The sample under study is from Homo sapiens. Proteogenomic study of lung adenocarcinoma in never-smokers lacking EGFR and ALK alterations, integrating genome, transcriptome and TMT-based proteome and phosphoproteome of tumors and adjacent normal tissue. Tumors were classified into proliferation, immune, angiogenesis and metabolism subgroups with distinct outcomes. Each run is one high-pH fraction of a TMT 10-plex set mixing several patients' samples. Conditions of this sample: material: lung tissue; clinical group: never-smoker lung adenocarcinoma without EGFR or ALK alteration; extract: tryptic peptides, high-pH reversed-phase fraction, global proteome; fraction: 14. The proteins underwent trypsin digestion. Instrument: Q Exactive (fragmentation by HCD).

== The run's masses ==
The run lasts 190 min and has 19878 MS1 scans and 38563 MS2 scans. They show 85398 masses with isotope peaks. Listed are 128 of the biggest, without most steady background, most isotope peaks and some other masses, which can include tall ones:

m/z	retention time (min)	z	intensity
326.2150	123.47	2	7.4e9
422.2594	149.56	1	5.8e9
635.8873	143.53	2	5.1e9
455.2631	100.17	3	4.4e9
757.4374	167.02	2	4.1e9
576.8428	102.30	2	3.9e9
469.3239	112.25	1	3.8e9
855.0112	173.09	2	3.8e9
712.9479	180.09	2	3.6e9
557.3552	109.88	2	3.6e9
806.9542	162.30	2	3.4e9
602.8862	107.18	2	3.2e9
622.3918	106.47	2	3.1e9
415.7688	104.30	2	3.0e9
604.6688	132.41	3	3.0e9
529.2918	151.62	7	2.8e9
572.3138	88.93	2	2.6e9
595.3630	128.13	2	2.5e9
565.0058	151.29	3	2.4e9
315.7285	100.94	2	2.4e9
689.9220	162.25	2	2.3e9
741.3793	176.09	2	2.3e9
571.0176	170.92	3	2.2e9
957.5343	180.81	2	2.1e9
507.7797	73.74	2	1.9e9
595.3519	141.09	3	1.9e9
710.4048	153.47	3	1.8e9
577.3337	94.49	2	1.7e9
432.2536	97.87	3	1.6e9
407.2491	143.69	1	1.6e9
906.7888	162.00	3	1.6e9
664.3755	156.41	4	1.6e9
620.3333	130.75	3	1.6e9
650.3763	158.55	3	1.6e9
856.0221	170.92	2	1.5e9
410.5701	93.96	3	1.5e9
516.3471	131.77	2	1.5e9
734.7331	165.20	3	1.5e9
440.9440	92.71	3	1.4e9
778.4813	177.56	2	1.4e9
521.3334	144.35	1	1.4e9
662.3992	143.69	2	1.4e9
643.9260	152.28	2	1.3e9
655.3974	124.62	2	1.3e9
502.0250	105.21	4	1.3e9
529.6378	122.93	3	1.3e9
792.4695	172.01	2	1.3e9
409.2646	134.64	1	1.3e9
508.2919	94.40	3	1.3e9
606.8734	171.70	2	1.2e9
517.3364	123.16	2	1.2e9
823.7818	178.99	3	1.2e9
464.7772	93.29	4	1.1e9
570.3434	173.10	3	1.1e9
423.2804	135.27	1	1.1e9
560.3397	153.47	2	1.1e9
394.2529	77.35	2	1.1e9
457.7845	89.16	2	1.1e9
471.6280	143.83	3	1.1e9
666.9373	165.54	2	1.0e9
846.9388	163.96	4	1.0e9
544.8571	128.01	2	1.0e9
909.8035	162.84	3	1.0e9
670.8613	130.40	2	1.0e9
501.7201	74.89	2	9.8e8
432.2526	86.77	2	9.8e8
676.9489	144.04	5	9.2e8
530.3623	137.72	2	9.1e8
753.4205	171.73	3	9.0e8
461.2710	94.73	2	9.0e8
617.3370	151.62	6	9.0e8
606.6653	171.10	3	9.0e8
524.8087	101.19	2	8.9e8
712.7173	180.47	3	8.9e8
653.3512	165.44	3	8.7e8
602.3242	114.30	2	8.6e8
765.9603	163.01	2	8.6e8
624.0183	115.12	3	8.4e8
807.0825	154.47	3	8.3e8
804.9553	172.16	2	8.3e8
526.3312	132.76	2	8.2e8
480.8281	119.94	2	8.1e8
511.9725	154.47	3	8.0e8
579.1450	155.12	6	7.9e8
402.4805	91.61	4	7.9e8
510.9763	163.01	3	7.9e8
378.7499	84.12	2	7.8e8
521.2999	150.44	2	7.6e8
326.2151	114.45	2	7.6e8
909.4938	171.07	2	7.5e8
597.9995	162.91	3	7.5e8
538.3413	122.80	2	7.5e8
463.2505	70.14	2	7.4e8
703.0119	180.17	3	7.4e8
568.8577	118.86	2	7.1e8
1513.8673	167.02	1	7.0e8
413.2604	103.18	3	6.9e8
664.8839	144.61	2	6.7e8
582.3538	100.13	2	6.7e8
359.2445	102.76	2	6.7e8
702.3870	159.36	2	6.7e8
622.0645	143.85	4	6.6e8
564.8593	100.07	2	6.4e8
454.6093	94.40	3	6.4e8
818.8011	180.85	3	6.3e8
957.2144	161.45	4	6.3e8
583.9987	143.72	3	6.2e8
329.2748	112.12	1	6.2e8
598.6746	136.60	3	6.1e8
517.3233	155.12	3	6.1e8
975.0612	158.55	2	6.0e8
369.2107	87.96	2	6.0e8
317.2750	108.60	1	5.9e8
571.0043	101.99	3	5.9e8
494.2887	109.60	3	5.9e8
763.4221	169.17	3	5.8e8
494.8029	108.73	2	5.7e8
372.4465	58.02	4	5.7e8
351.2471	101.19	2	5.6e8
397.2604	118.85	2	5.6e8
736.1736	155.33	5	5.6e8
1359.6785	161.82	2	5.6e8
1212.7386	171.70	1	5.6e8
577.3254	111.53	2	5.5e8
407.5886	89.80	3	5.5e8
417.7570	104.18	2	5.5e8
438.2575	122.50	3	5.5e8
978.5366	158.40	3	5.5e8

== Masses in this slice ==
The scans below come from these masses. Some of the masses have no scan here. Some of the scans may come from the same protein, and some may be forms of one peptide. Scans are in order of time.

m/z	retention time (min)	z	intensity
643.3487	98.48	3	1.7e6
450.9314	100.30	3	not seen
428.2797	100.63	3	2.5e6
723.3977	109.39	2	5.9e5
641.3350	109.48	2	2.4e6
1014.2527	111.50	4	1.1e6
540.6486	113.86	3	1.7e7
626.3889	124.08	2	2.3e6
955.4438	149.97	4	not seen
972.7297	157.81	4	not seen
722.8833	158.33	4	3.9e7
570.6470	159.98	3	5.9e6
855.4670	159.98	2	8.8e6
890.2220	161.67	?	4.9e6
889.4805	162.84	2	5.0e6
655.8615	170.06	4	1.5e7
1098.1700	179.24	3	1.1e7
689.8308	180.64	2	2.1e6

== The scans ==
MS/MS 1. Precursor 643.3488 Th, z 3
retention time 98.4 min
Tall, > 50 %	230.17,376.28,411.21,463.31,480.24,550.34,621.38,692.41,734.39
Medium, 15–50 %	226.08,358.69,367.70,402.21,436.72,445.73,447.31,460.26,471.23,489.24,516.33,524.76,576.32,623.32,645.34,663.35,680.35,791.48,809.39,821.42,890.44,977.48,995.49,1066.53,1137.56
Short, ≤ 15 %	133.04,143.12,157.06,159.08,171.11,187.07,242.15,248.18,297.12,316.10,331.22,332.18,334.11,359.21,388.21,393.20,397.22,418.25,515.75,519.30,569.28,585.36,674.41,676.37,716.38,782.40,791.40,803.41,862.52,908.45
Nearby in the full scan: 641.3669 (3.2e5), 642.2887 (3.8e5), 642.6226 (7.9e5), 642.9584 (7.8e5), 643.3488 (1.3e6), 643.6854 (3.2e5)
Candidate peptides: {"(tmt)-TSTGSASSSAAVAASSK(tmt)": "confident"}
What each peak is: {"143.12": "AV-CO internal", "159.08": "TG internal", "171.11": "AV internal", "230.17": "tag ion", "242.15": "AAV internal", "331.22": "b1", "376.28": "y1", "418.25": "b2", "463.31": "y2", "519.30": "b3", "550.34": "y3", "576.32": "b4", "621.38": "y4", "645.34": "b5-H2O", "663.35": "b5", "674.41": "y5-H2O", "692.41": "y5", "716.38": "b6-H2O", "734.39": "b6", "791.48": "y6", "803.41": "b7-H2O", "821.42": "b7", "862.52": "y7", "890.44": "b8-H2O", "908.45": "b8", "977.48": "b9-H2O", "995.49": "b9", "1066.53": "b10", "1137.56": "b11"}

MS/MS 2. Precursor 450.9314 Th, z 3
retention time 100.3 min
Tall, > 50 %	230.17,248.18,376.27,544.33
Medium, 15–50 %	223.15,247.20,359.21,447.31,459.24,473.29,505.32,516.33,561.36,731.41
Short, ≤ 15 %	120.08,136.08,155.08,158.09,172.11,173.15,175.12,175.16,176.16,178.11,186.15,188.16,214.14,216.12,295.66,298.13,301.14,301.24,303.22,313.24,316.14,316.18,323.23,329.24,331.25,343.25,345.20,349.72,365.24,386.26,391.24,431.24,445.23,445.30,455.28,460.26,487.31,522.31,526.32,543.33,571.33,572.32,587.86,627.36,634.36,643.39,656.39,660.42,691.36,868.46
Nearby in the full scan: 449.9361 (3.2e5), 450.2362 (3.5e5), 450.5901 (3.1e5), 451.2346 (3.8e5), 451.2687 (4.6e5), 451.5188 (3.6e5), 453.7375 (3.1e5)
Candidate peptides: {"(tmt)-VGSAM(ox)VNAK(tmt)": "confident"}
What each peak is: {"230.17": "tag ion", "301.24": "a1", "329.24": "b1", "376.27": "y1", "386.26": "b2", "445.30": "a3", "447.31": "y2", "455.28": "b3-H2O", "473.29": "b3", "516.33": "a4", "526.32": "b4-H2O", "544.33": "b4", "561.36": "y3", "627.36": "b5-CH4SO", "643.39": "y4-NH3", "660.42": "y4", "691.36": "b5"}

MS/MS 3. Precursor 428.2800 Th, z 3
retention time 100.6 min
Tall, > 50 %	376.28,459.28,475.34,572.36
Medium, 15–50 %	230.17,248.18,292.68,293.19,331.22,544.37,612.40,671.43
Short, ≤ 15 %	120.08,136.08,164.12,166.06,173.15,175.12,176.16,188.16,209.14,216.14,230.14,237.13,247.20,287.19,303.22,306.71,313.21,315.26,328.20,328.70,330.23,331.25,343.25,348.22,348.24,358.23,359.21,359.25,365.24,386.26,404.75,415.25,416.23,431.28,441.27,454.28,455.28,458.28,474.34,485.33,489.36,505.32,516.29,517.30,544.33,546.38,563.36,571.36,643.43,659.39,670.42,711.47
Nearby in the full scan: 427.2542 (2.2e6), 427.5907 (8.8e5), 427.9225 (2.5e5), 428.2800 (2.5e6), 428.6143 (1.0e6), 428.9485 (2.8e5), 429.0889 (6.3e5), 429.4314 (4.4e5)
Candidate peptides: {"(tmt)-TQIVHVK(tmt)": "confident"}
What each peak is: {"209.14": "VH-CO internal", "230.17": "tag ion", "237.13": "VH internal", "303.22": "a1", "306.71": "y3++", "331.22": "b1", "359.25": "y1-NH3", "376.28": "y1", "404.75": "b5++", "431.28": "a2", "441.27": "b2-H2O", "454.28": "b6++", "459.28": "b2", "475.34": "y2", "544.37": "a3", "572.36": "b3", "612.40": "y3", "643.43": "a4", "671.43": "b4", "711.47": "y4"}

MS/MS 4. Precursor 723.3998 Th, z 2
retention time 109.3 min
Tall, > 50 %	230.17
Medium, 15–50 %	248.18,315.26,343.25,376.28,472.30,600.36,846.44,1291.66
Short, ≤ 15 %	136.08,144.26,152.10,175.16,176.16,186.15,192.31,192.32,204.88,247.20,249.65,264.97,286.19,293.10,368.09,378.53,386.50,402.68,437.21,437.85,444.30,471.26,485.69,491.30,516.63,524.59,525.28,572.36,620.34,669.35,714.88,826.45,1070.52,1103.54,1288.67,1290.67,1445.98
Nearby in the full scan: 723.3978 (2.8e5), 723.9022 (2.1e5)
Candidate peptides: {"(tmt)-LEQPEEDK(tmt)": "confident"}
What each peak is: {"230.17": "tag ion", "315.26": "a1", "343.25": "b1", "376.28": "y1", "444.30": "a2", "472.30": "b2", "491.30": "y2", "572.36": "a3", "600.36": "b3", "620.34": "y3", "714.88": "parent-NH3++", "826.45": "b5", "846.44": "y5", "1070.52": "b7", "1103.54": "y7"}

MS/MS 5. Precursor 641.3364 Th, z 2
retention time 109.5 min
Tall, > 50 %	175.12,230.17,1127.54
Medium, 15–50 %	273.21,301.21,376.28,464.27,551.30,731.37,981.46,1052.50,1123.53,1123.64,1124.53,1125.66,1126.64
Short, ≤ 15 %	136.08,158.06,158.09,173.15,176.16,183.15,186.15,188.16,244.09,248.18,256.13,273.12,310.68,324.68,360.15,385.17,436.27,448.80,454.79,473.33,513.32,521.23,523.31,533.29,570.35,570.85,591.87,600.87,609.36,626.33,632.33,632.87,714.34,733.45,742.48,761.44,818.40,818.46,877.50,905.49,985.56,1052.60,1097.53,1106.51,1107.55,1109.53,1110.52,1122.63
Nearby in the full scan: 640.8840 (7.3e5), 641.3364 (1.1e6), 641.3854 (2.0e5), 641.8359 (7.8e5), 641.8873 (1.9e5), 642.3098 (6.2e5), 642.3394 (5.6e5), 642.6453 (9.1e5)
Candidate peptides: {"(tmt)-AYSPLGSSDR": "confident"}
What each peak is: {"136.08": "immonium Y", "158.09": "y1-NH3", "175.12": "y1", "230.17": "tag ion", "273.12": "y2-NH3", "273.21": "a1", "301.21": "b1", "360.15": "y3-NH3", "436.27": "a2", "464.27": "b2", "521.23": "y5", "523.31": "a3", "533.29": "b3-H2O", "551.30": "b3", "632.33": "parent-H2O++", "714.34": "y7-NH3", "731.37": "y7", "733.45": "a5", "761.44": "b5", "818.40": "y8", "818.46": "b6", "877.50": "a7", "905.49": "b7", "981.46": "y9", "1107.55": "b9"}

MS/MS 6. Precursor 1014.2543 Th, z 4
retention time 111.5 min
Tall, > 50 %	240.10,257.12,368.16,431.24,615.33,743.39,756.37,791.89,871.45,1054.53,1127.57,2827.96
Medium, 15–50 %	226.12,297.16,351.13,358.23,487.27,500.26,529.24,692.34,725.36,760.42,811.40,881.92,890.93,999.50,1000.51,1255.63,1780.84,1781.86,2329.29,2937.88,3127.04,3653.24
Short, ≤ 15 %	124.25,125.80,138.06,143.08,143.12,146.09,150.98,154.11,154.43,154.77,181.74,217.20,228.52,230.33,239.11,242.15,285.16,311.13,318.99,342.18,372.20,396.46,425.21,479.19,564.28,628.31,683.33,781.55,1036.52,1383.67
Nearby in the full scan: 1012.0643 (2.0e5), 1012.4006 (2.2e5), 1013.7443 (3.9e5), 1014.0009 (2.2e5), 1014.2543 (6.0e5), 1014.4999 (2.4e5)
Candidate peptides: {"(tmt)-QEQQQQQQQQAAAVAAAATPQAQSSQPQSM(ox)LDQQR with an M+1 precursor": "leaning", "(tmt)-QEQQQQQQQQAAAVAAAATP(ox)QAQSSQPQSMLDQQR with an M+1 precursor": "doubtful", "(tmt)-QEQQQQQQQQAAAVAAAATPQAQSSQP(ox)QSMLDQQR with an M+1 precursor": "doubtful"}
The site of the modification is ambiguous.
What each peak is (first sequence): {"242.15": "AAV internal", "285.16": "AAAA internal", "297.16": "PQA internal", "342.18": "QAAA internal", "358.23": "b1", "425.21": "PQAQ internal", "431.24": "y3", "487.27": "b2", "529.24": "y4-NH3", "615.33": "b3", "743.39": "b4", "871.45": "b5", "999.50": "b6", "1000.51": "b6 M+1", "1054.53": "y9-CH4SO", "1127.57": "b7", "1255.63": "b8", "1383.67": "b9", "1780.84": "y16-CH4SO", "1781.86": "y16-CH4SO M+1"}

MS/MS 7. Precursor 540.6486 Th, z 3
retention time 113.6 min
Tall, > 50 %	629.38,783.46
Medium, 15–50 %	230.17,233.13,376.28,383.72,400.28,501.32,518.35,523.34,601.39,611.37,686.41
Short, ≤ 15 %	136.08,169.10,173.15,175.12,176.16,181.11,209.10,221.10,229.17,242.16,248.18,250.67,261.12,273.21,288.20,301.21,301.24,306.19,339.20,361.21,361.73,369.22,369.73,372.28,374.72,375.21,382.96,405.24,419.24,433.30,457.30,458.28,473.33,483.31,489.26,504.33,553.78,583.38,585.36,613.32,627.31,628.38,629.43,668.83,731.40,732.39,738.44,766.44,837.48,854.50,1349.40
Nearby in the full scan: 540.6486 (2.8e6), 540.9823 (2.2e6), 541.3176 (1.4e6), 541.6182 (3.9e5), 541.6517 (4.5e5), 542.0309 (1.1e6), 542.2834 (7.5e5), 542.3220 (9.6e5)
Candidate peptides: {"(tmt)-AVTQHAPYFK(tmt)": "confident"}
What each peak is: {"136.08": "immonium Y", "169.10": "AP internal", "181.11": "HA-CO internal", "209.10": "HA internal", "230.17": "tag ion", "233.13": "PY-CO internal", "261.12": "PY internal", "273.21": "a1", "301.21": "b1", "372.28": "a2", "374.72": "b5-H2O++", "375.21": "b5-NH3++", "376.28": "y1", "383.72": "b5++", "400.28": "b2", "419.24": "b6++", "473.33": "a3", "483.31": "b3-H2O", "501.32": "b3", "523.34": "y2", "601.39": "a4", "611.37": "b4-H2O", "629.38": "b4", "686.41": "y3", "738.44": "a5", "766.44": "b5", "783.46": "y4", "837.48": "b6", "854.50": "y5"}

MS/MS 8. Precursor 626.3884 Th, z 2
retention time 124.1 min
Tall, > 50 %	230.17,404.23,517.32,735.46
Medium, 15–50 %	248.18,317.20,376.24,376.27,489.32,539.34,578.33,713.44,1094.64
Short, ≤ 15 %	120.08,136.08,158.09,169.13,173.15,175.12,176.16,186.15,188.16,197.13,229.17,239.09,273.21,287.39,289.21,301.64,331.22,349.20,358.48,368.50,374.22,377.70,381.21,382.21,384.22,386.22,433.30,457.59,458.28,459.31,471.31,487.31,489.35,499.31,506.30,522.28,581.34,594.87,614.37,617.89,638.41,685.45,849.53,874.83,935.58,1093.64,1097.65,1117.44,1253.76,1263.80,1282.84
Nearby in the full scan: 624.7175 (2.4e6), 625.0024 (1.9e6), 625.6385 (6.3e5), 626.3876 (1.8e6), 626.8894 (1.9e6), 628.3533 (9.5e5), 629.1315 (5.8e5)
Candidate peptides: {"(tmt)-SSIPVYK(tmt)": "confident"}
What each peak is: {"136.08": "immonium Y", "169.13": "PV-CO internal", "197.13": "PV internal", "230.17": "tag ion", "289.21": "a1", "317.20": "b1", "376.24": "a2", "376.27": "y1", "386.22": "b2-H2O", "404.23": "b2", "489.32": "a3", "499.31": "b3-H2O", "517.32": "b3", "539.34": "y2", "614.37": "b4", "638.41": "y3", "685.45": "a5", "713.44": "b5", "735.46": "y4", "935.58": "y6"}

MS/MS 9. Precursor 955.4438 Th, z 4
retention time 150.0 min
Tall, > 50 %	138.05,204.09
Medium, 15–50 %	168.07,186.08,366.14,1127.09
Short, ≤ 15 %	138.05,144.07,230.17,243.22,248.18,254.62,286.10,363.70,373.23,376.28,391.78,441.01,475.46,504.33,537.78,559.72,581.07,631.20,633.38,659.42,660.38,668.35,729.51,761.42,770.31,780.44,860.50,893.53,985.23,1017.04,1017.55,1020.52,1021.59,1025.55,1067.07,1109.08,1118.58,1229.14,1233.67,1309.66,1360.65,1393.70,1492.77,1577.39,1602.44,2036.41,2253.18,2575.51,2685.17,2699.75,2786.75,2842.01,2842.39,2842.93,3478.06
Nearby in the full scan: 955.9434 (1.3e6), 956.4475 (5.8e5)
Candidate peptides: {"(tmt)-NLTVC(cam)PDGALFEQK(tmt) with an N-glycan of about 1769 Da, composition not settled": "fairly confident"}
What each peak is: {"138.05": "HexNAc fragment", "144.07": "HexNAc fragment", "168.07": "HexNAc-2H2O", "186.08": "HexNAc-H2O", "204.09": "HexNAc", "230.17": "tag ion", "366.14": "HexHexNAc", "376.28": "y1", "504.33": "y2", "633.38": "y3", "780.44": "y4", "893.53": "y5", "1021.59": "y7", "1025.55": "Y0++", "1127.09": "Y1++", "1233.67": "y9", "1309.66": "Y3++", "1393.70": "y10", "1492.77": "y11", "2253.18": "Y1"}

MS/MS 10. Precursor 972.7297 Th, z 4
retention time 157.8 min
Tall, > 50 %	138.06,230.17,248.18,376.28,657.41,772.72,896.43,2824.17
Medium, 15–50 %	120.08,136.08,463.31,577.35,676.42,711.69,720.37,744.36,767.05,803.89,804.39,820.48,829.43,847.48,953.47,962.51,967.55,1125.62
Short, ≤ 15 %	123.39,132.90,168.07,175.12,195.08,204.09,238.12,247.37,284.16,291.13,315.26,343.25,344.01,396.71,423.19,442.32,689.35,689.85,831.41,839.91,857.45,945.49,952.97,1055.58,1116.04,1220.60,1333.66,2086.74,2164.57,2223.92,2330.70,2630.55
Candidate peptides: {"(tmt)-IVTNYFSAHDNDANLQM(ox)DIFLEEDGNVNSK(tmt)": "confident"}
What each peak is: {"120.08": "immonium F", "136.08": "immonium Y", "230.17": "tag ion", "315.26": "a1", "343.25": "b1", "376.28": "y1", "442.32": "b2", "463.31": "y2", "577.35": "y3", "657.41": "b4", "676.42": "y4", "689.35": "b10++", "689.85": "b10++ M+1", "803.89": "b12++", "804.39": "b12++ M+1", "820.48": "b5", "847.48": "y6", "896.43": "b14++", "945.49": "y7-NH3", "952.97": "b15++", "962.51": "y7", "967.55": "b6", "1125.62": "b8", "1220.60": "y9"}

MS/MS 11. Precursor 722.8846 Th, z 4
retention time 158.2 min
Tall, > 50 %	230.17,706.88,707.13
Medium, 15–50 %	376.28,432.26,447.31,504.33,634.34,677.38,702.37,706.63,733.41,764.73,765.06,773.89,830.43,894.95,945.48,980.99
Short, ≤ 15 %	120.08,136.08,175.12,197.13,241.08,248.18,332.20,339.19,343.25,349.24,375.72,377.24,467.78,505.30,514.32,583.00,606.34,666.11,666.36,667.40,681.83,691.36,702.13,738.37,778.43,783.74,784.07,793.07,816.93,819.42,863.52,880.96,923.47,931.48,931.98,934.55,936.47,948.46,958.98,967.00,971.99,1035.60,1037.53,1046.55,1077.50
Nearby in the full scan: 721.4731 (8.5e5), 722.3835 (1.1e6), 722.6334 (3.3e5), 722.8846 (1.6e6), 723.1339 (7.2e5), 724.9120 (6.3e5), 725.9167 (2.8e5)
Candidate peptides: {"(tmt)-FQEGQEEERLALETALM(ox)YGAK(tmt) with an M+1 precursor": "fairly confident"}
What each peak is: {"120.08": "immonium F", "136.08": "immonium Y", "230.17": "tag ion", "349.24": "a1", "376.28": "y1", "377.24": "b1", "447.31": "y2", "504.33": "y3", "505.30": "b2", "606.34": "a3", "634.34": "b3", "667.40": "y4", "681.83": "b9++", "691.36": "b4", "706.63": "parent-CH4SO++++", "706.88": "y11++", "738.37": "b10++", "773.89": "b11++", "819.42": "b5", "830.43": "b12++", "863.52": "y6-CH4SO", "894.95": "b13++", "934.55": "y7-CH4SO", "936.47": "b14-H2O++", "945.48": "b14++", "948.46": "b6", "971.99": "b15-H2O++", "980.99": "b15++", "1035.60": "y8-CH4SO", "1037.53": "b16++", "1077.50": "b7"}

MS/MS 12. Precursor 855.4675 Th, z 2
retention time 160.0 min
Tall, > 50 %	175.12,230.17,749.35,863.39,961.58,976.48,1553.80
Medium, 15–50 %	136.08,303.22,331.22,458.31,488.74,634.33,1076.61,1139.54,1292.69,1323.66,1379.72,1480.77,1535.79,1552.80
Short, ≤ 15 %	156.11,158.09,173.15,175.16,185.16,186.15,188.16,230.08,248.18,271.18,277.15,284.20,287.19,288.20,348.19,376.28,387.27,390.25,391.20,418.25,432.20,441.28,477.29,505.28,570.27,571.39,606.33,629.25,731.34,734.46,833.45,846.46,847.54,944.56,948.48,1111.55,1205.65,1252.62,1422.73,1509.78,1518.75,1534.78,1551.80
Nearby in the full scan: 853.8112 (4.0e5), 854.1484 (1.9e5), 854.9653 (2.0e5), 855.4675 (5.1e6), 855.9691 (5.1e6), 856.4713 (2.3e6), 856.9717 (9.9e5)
Candidate peptides: {"(tmt)-TSSEDNLYLAVLR": "confident"}
What each peak is: {"136.08": "immonium Y", "158.09": "y1-NH3", "175.12": "y1", "230.08": "DN internal", "230.17": "tag ion", "271.18": "y2-NH3", "277.15": "LY internal", "284.20": "LAV internal", "288.20": "y2", "303.22": "a1", "331.22": "b1", "348.19": "YLA internal", "387.27": "y3", "390.25": "a2", "391.20": "NLY internal", "418.25": "b2", "441.28": "y4-NH3", "458.31": "y4", "477.29": "a3", "505.28": "b3", "571.39": "y5", "606.33": "a4", "634.33": "b4", "731.34": "b5-H2O", "734.46": "y6", "749.35": "b5", "846.46": "parent-H2O++", "847.54": "y7", "863.39": "b6", "944.56": "y8-NH3", "948.48": "a7", "961.58": "y8", "976.48": "b7", "1076.61": "y9", "1111.55": "a8", "1139.54": "b8", "1205.65": "y10", "1252.62": "b9", "1292.69": "y11", "1323.66": "b10", "1379.72": "y12", "1422.73": "b11"}

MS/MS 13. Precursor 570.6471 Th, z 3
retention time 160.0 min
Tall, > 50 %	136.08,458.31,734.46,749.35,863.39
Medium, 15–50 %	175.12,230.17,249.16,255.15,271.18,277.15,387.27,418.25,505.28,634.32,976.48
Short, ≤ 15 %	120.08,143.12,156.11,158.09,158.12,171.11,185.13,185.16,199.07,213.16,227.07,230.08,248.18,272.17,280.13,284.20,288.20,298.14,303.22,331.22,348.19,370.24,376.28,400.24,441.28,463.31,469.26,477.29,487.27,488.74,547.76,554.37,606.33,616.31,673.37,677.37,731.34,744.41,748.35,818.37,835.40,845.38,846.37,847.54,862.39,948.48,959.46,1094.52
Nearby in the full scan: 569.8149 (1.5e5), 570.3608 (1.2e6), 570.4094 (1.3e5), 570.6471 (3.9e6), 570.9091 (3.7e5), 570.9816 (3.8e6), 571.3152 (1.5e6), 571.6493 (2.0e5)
The same neutral mass as scan 12, at another charge and at about the same time. The peaks in common include scan 12's b6, b7, y1, y2, y3, y4, y6 and y7.
Candidate peptides: {"(tmt)-TSSEDNLYLAVLR": "confident"}
What each peak is: {"136.08": "immonium Y", "143.12": "AV-CO internal", "158.09": "y1-NH3", "171.11": "AV internal", "175.12": "y1", "185.13": "LA internal", "185.16": "VL-CO internal", "213.16": "VL internal", "230.08": "DN internal", "230.17": "tag ion", "249.16": "LY-CO internal", "271.18": "y2-NH3", "277.15": "LY internal", "284.20": "LAV internal", "288.20": "y2", "303.22": "a1", "331.22": "b1", "348.19": "YLA internal", "370.24": "y3-NH3", "387.27": "y3", "400.24": "b2-H2O", "418.25": "b2", "441.28": "y4-NH3", "458.31": "y4", "477.29": "a3", "487.27": "b3-H2O", "505.28": "b3", "554.37": "y5-NH3", "606.33": "a4", "616.31": "b4-H2O", "634.32": "b4", "731.34": "b5-H2O", "734.46": "y6", "749.35": "b5", "835.40": "a6", "845.38": "b6-H2O", "846.37": "b6-NH3", "847.54": "y7", "863.39": "b6", "948.48": "a7", "959.46": "b7-NH3", "976.48": "b7"}

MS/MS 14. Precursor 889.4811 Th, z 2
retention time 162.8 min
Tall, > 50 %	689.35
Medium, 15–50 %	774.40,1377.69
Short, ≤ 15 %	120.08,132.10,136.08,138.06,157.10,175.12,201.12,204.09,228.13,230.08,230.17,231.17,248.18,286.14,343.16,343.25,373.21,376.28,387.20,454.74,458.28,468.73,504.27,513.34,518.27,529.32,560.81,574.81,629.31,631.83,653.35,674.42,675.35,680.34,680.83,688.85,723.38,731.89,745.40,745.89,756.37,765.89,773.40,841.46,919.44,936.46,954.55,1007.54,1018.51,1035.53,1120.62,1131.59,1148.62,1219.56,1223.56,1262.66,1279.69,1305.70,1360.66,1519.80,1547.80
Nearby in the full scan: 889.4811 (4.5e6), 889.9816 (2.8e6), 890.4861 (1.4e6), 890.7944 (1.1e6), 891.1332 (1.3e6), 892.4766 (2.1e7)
Candidate peptides: {"(tmt)-EREEYVLNDIGVI": "fairly confident"}
What each peak is: {"132.10": "y1", "136.08": "immonium Y", "157.10": "GV internal", "228.13": "LN internal", "230.08": "ND internal", "230.17": "tag ion", "231.17": "y2", "286.14": "DIG internal", "343.16": "LND internal", "518.27": "b6++", "574.81": "b7++", "631.83": "b8++", "680.34": "b9-H2O++", "680.83": "b9-NH3++", "689.35": "b9++", "745.40": "a4", "745.89": "b10++", "756.37": "b4-NH3", "765.89": "b11-NH3++", "773.40": "b4", "774.40": "b11++", "919.44": "b5-NH3", "936.46": "b5", "1007.54": "a6", "1018.51": "b6-NH3", "1035.53": "b6", "1120.62": "a7", "1131.59": "b7-NH3", "1148.62": "b7", "1262.66": "b8", "1360.66": "b9-NH3", "1377.69": "b9", "1519.80": "a11", "1547.80": "b11"}

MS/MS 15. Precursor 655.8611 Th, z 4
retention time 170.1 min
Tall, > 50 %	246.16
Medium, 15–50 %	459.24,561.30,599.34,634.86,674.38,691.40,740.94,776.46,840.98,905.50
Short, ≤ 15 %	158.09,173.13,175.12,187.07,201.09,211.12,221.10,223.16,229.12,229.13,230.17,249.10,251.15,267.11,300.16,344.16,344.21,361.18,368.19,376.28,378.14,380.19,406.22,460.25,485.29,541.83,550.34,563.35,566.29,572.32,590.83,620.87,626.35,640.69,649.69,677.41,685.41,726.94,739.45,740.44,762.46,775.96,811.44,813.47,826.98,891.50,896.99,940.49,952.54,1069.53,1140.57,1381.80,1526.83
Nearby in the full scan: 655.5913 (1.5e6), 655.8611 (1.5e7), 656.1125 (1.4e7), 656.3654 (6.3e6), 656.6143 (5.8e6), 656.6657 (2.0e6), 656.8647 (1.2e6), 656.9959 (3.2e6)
Candidate peptides: {"(tmt)-NDLLQRLDALVAEEHLTVDAR": "confident"}
What each peak is: {"158.09": "y1-NH3", "175.12": "y1", "187.07": "DA internal", "201.09": "AE internal", "223.16": "HL-CO internal", "229.12": "DL internal", "229.13": "y2-NH3", "230.17": "tag ion", "246.16": "y2", "249.10": "EH-H2O internal", "251.15": "HL internal", "267.11": "EH internal", "300.16": "LDA internal", "344.16": "y3-NH3", "344.21": "b1", "361.18": "y3", "380.19": "EHL internal", "406.22": "y7++", "459.24": "b2", "460.25": "y4", "485.29": "b6++", "541.83": "b7++", "561.30": "y5", "572.32": "b3", "590.83": "b8-NH3++", "599.34": "b8++", "626.35": "b9-NH3++", "634.86": "b9++", "649.69": "b15+++", "674.38": "y6", "685.41": "b4", "691.40": "b10++", "740.94": "b11++", "776.46": "b12++", "811.44": "y7", "813.47": "b5", "840.98": "b13++", "896.99": "b14-NH3++", "905.50": "b14++", "940.49": "y8", "952.54": "b6-NH3", "1069.53": "y9", "1140.57": "y10", "1381.80": "b10"}

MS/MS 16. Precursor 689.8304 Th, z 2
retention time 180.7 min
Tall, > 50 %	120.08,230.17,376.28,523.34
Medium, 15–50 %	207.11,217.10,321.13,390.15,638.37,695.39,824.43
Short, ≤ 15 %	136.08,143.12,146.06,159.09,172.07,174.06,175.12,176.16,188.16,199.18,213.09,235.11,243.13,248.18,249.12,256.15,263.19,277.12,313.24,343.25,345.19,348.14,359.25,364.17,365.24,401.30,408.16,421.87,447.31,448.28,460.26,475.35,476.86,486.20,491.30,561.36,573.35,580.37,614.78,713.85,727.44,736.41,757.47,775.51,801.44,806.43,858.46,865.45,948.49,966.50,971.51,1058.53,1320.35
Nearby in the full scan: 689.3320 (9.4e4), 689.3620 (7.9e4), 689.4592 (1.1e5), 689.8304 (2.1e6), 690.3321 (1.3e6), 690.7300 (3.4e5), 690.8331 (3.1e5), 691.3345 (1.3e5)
Candidate peptides: {"(ac)-MFSFEGDFK(tmt)": "confident"}
What each peak is: {"120.08": "immonium F", "146.06": "a1", "174.06": "b1", "207.11": "FS-CO internal", "217.10": "FS-H2O internal", "230.17": "tag ion", "235.11": "FS internal", "249.12": "FE-CO internal", "277.12": "FE internal", "321.13": "b2", "359.25": "y1-NH3", "376.28": "y1", "390.15": "b3-H2O", "408.16": "b3", "523.34": "y2", "638.37": "y3", "695.39": "y4", "806.43": "y5-H2O", "824.43": "y5", "971.51": "y6", "1058.53": "y7"}

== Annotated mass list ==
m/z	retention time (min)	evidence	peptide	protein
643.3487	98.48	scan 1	(tmt)-TSTGSASSSAAVAASSK(tmt)	CLIP2
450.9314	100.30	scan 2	(tmt)-VGSAM(ox)VNAK(tmt)	F13A1
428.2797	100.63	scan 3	(tmt)-TQIVHVK(tmt)	SEL1L3
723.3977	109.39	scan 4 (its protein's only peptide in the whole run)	(tmt)-LEQPEEDK(tmt)	MLLT6 (rests on one peptide)
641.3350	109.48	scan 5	(tmt)-AYSPLGSSDR	AKR1A1
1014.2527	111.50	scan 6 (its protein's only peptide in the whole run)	(tmt)-QEQQQQQQQQAAAVAAAATPQAQSSQPQSM(ox)LDQQR with an M+1 precursor (site uncertain)	BRD4 (rests on one peptide)
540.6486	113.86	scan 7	(tmt)-AVTQHAPYFK(tmt)	PRDX3
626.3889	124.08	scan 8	(tmt)-SSIPVYK(tmt)	SEL1L3
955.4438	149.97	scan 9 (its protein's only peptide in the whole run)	(tmt)-NLTVC(cam)PDGALFEQK(tmt) carrying about 1769 Da of N-glycan of unsettled composition	ATP1B3 (rests on one peptide)
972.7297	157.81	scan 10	(tmt)-IVTNYFSAHDNDANLQM(ox)DIFLEEDGNVNSK(tmt)	F13A1
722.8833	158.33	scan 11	(tmt)-FQEGQEEERLALETALM(ox)YGAK(tmt) with an M+1 precursor	F13A1
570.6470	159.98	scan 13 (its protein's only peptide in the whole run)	(tmt)-TSSEDNLYLAVLR	PLEC (rests on one peptide)
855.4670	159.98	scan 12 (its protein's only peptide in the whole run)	(tmt)-TSSEDNLYLAVLR	PLEC (rests on one peptide)
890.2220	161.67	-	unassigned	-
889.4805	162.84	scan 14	(tmt)-EREEYVLNDIGVI	F13A1
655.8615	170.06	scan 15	(tmt)-NDLLQRLDALVAEEHLTVDAR	NUDT5
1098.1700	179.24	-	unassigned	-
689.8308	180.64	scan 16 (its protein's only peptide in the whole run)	(ac)-MFSFEGDFK(tmt)	UBE3C (rests on one peptide)

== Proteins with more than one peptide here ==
- Scans 2, 10, 11 and 14: 4 peptides of Coagulation factor XIII A chain (F13A1, P00488). These scans cover residues 201-213, 262-270, 335-364 and 484-504 of its 732 residues.
- Scans 3 and 8: 2 peptides of Protein sel-1 homolog 3 (SEL1L3, Q68CR1). These scans cover residues 123-129 and 143-149 of its 1132 residues.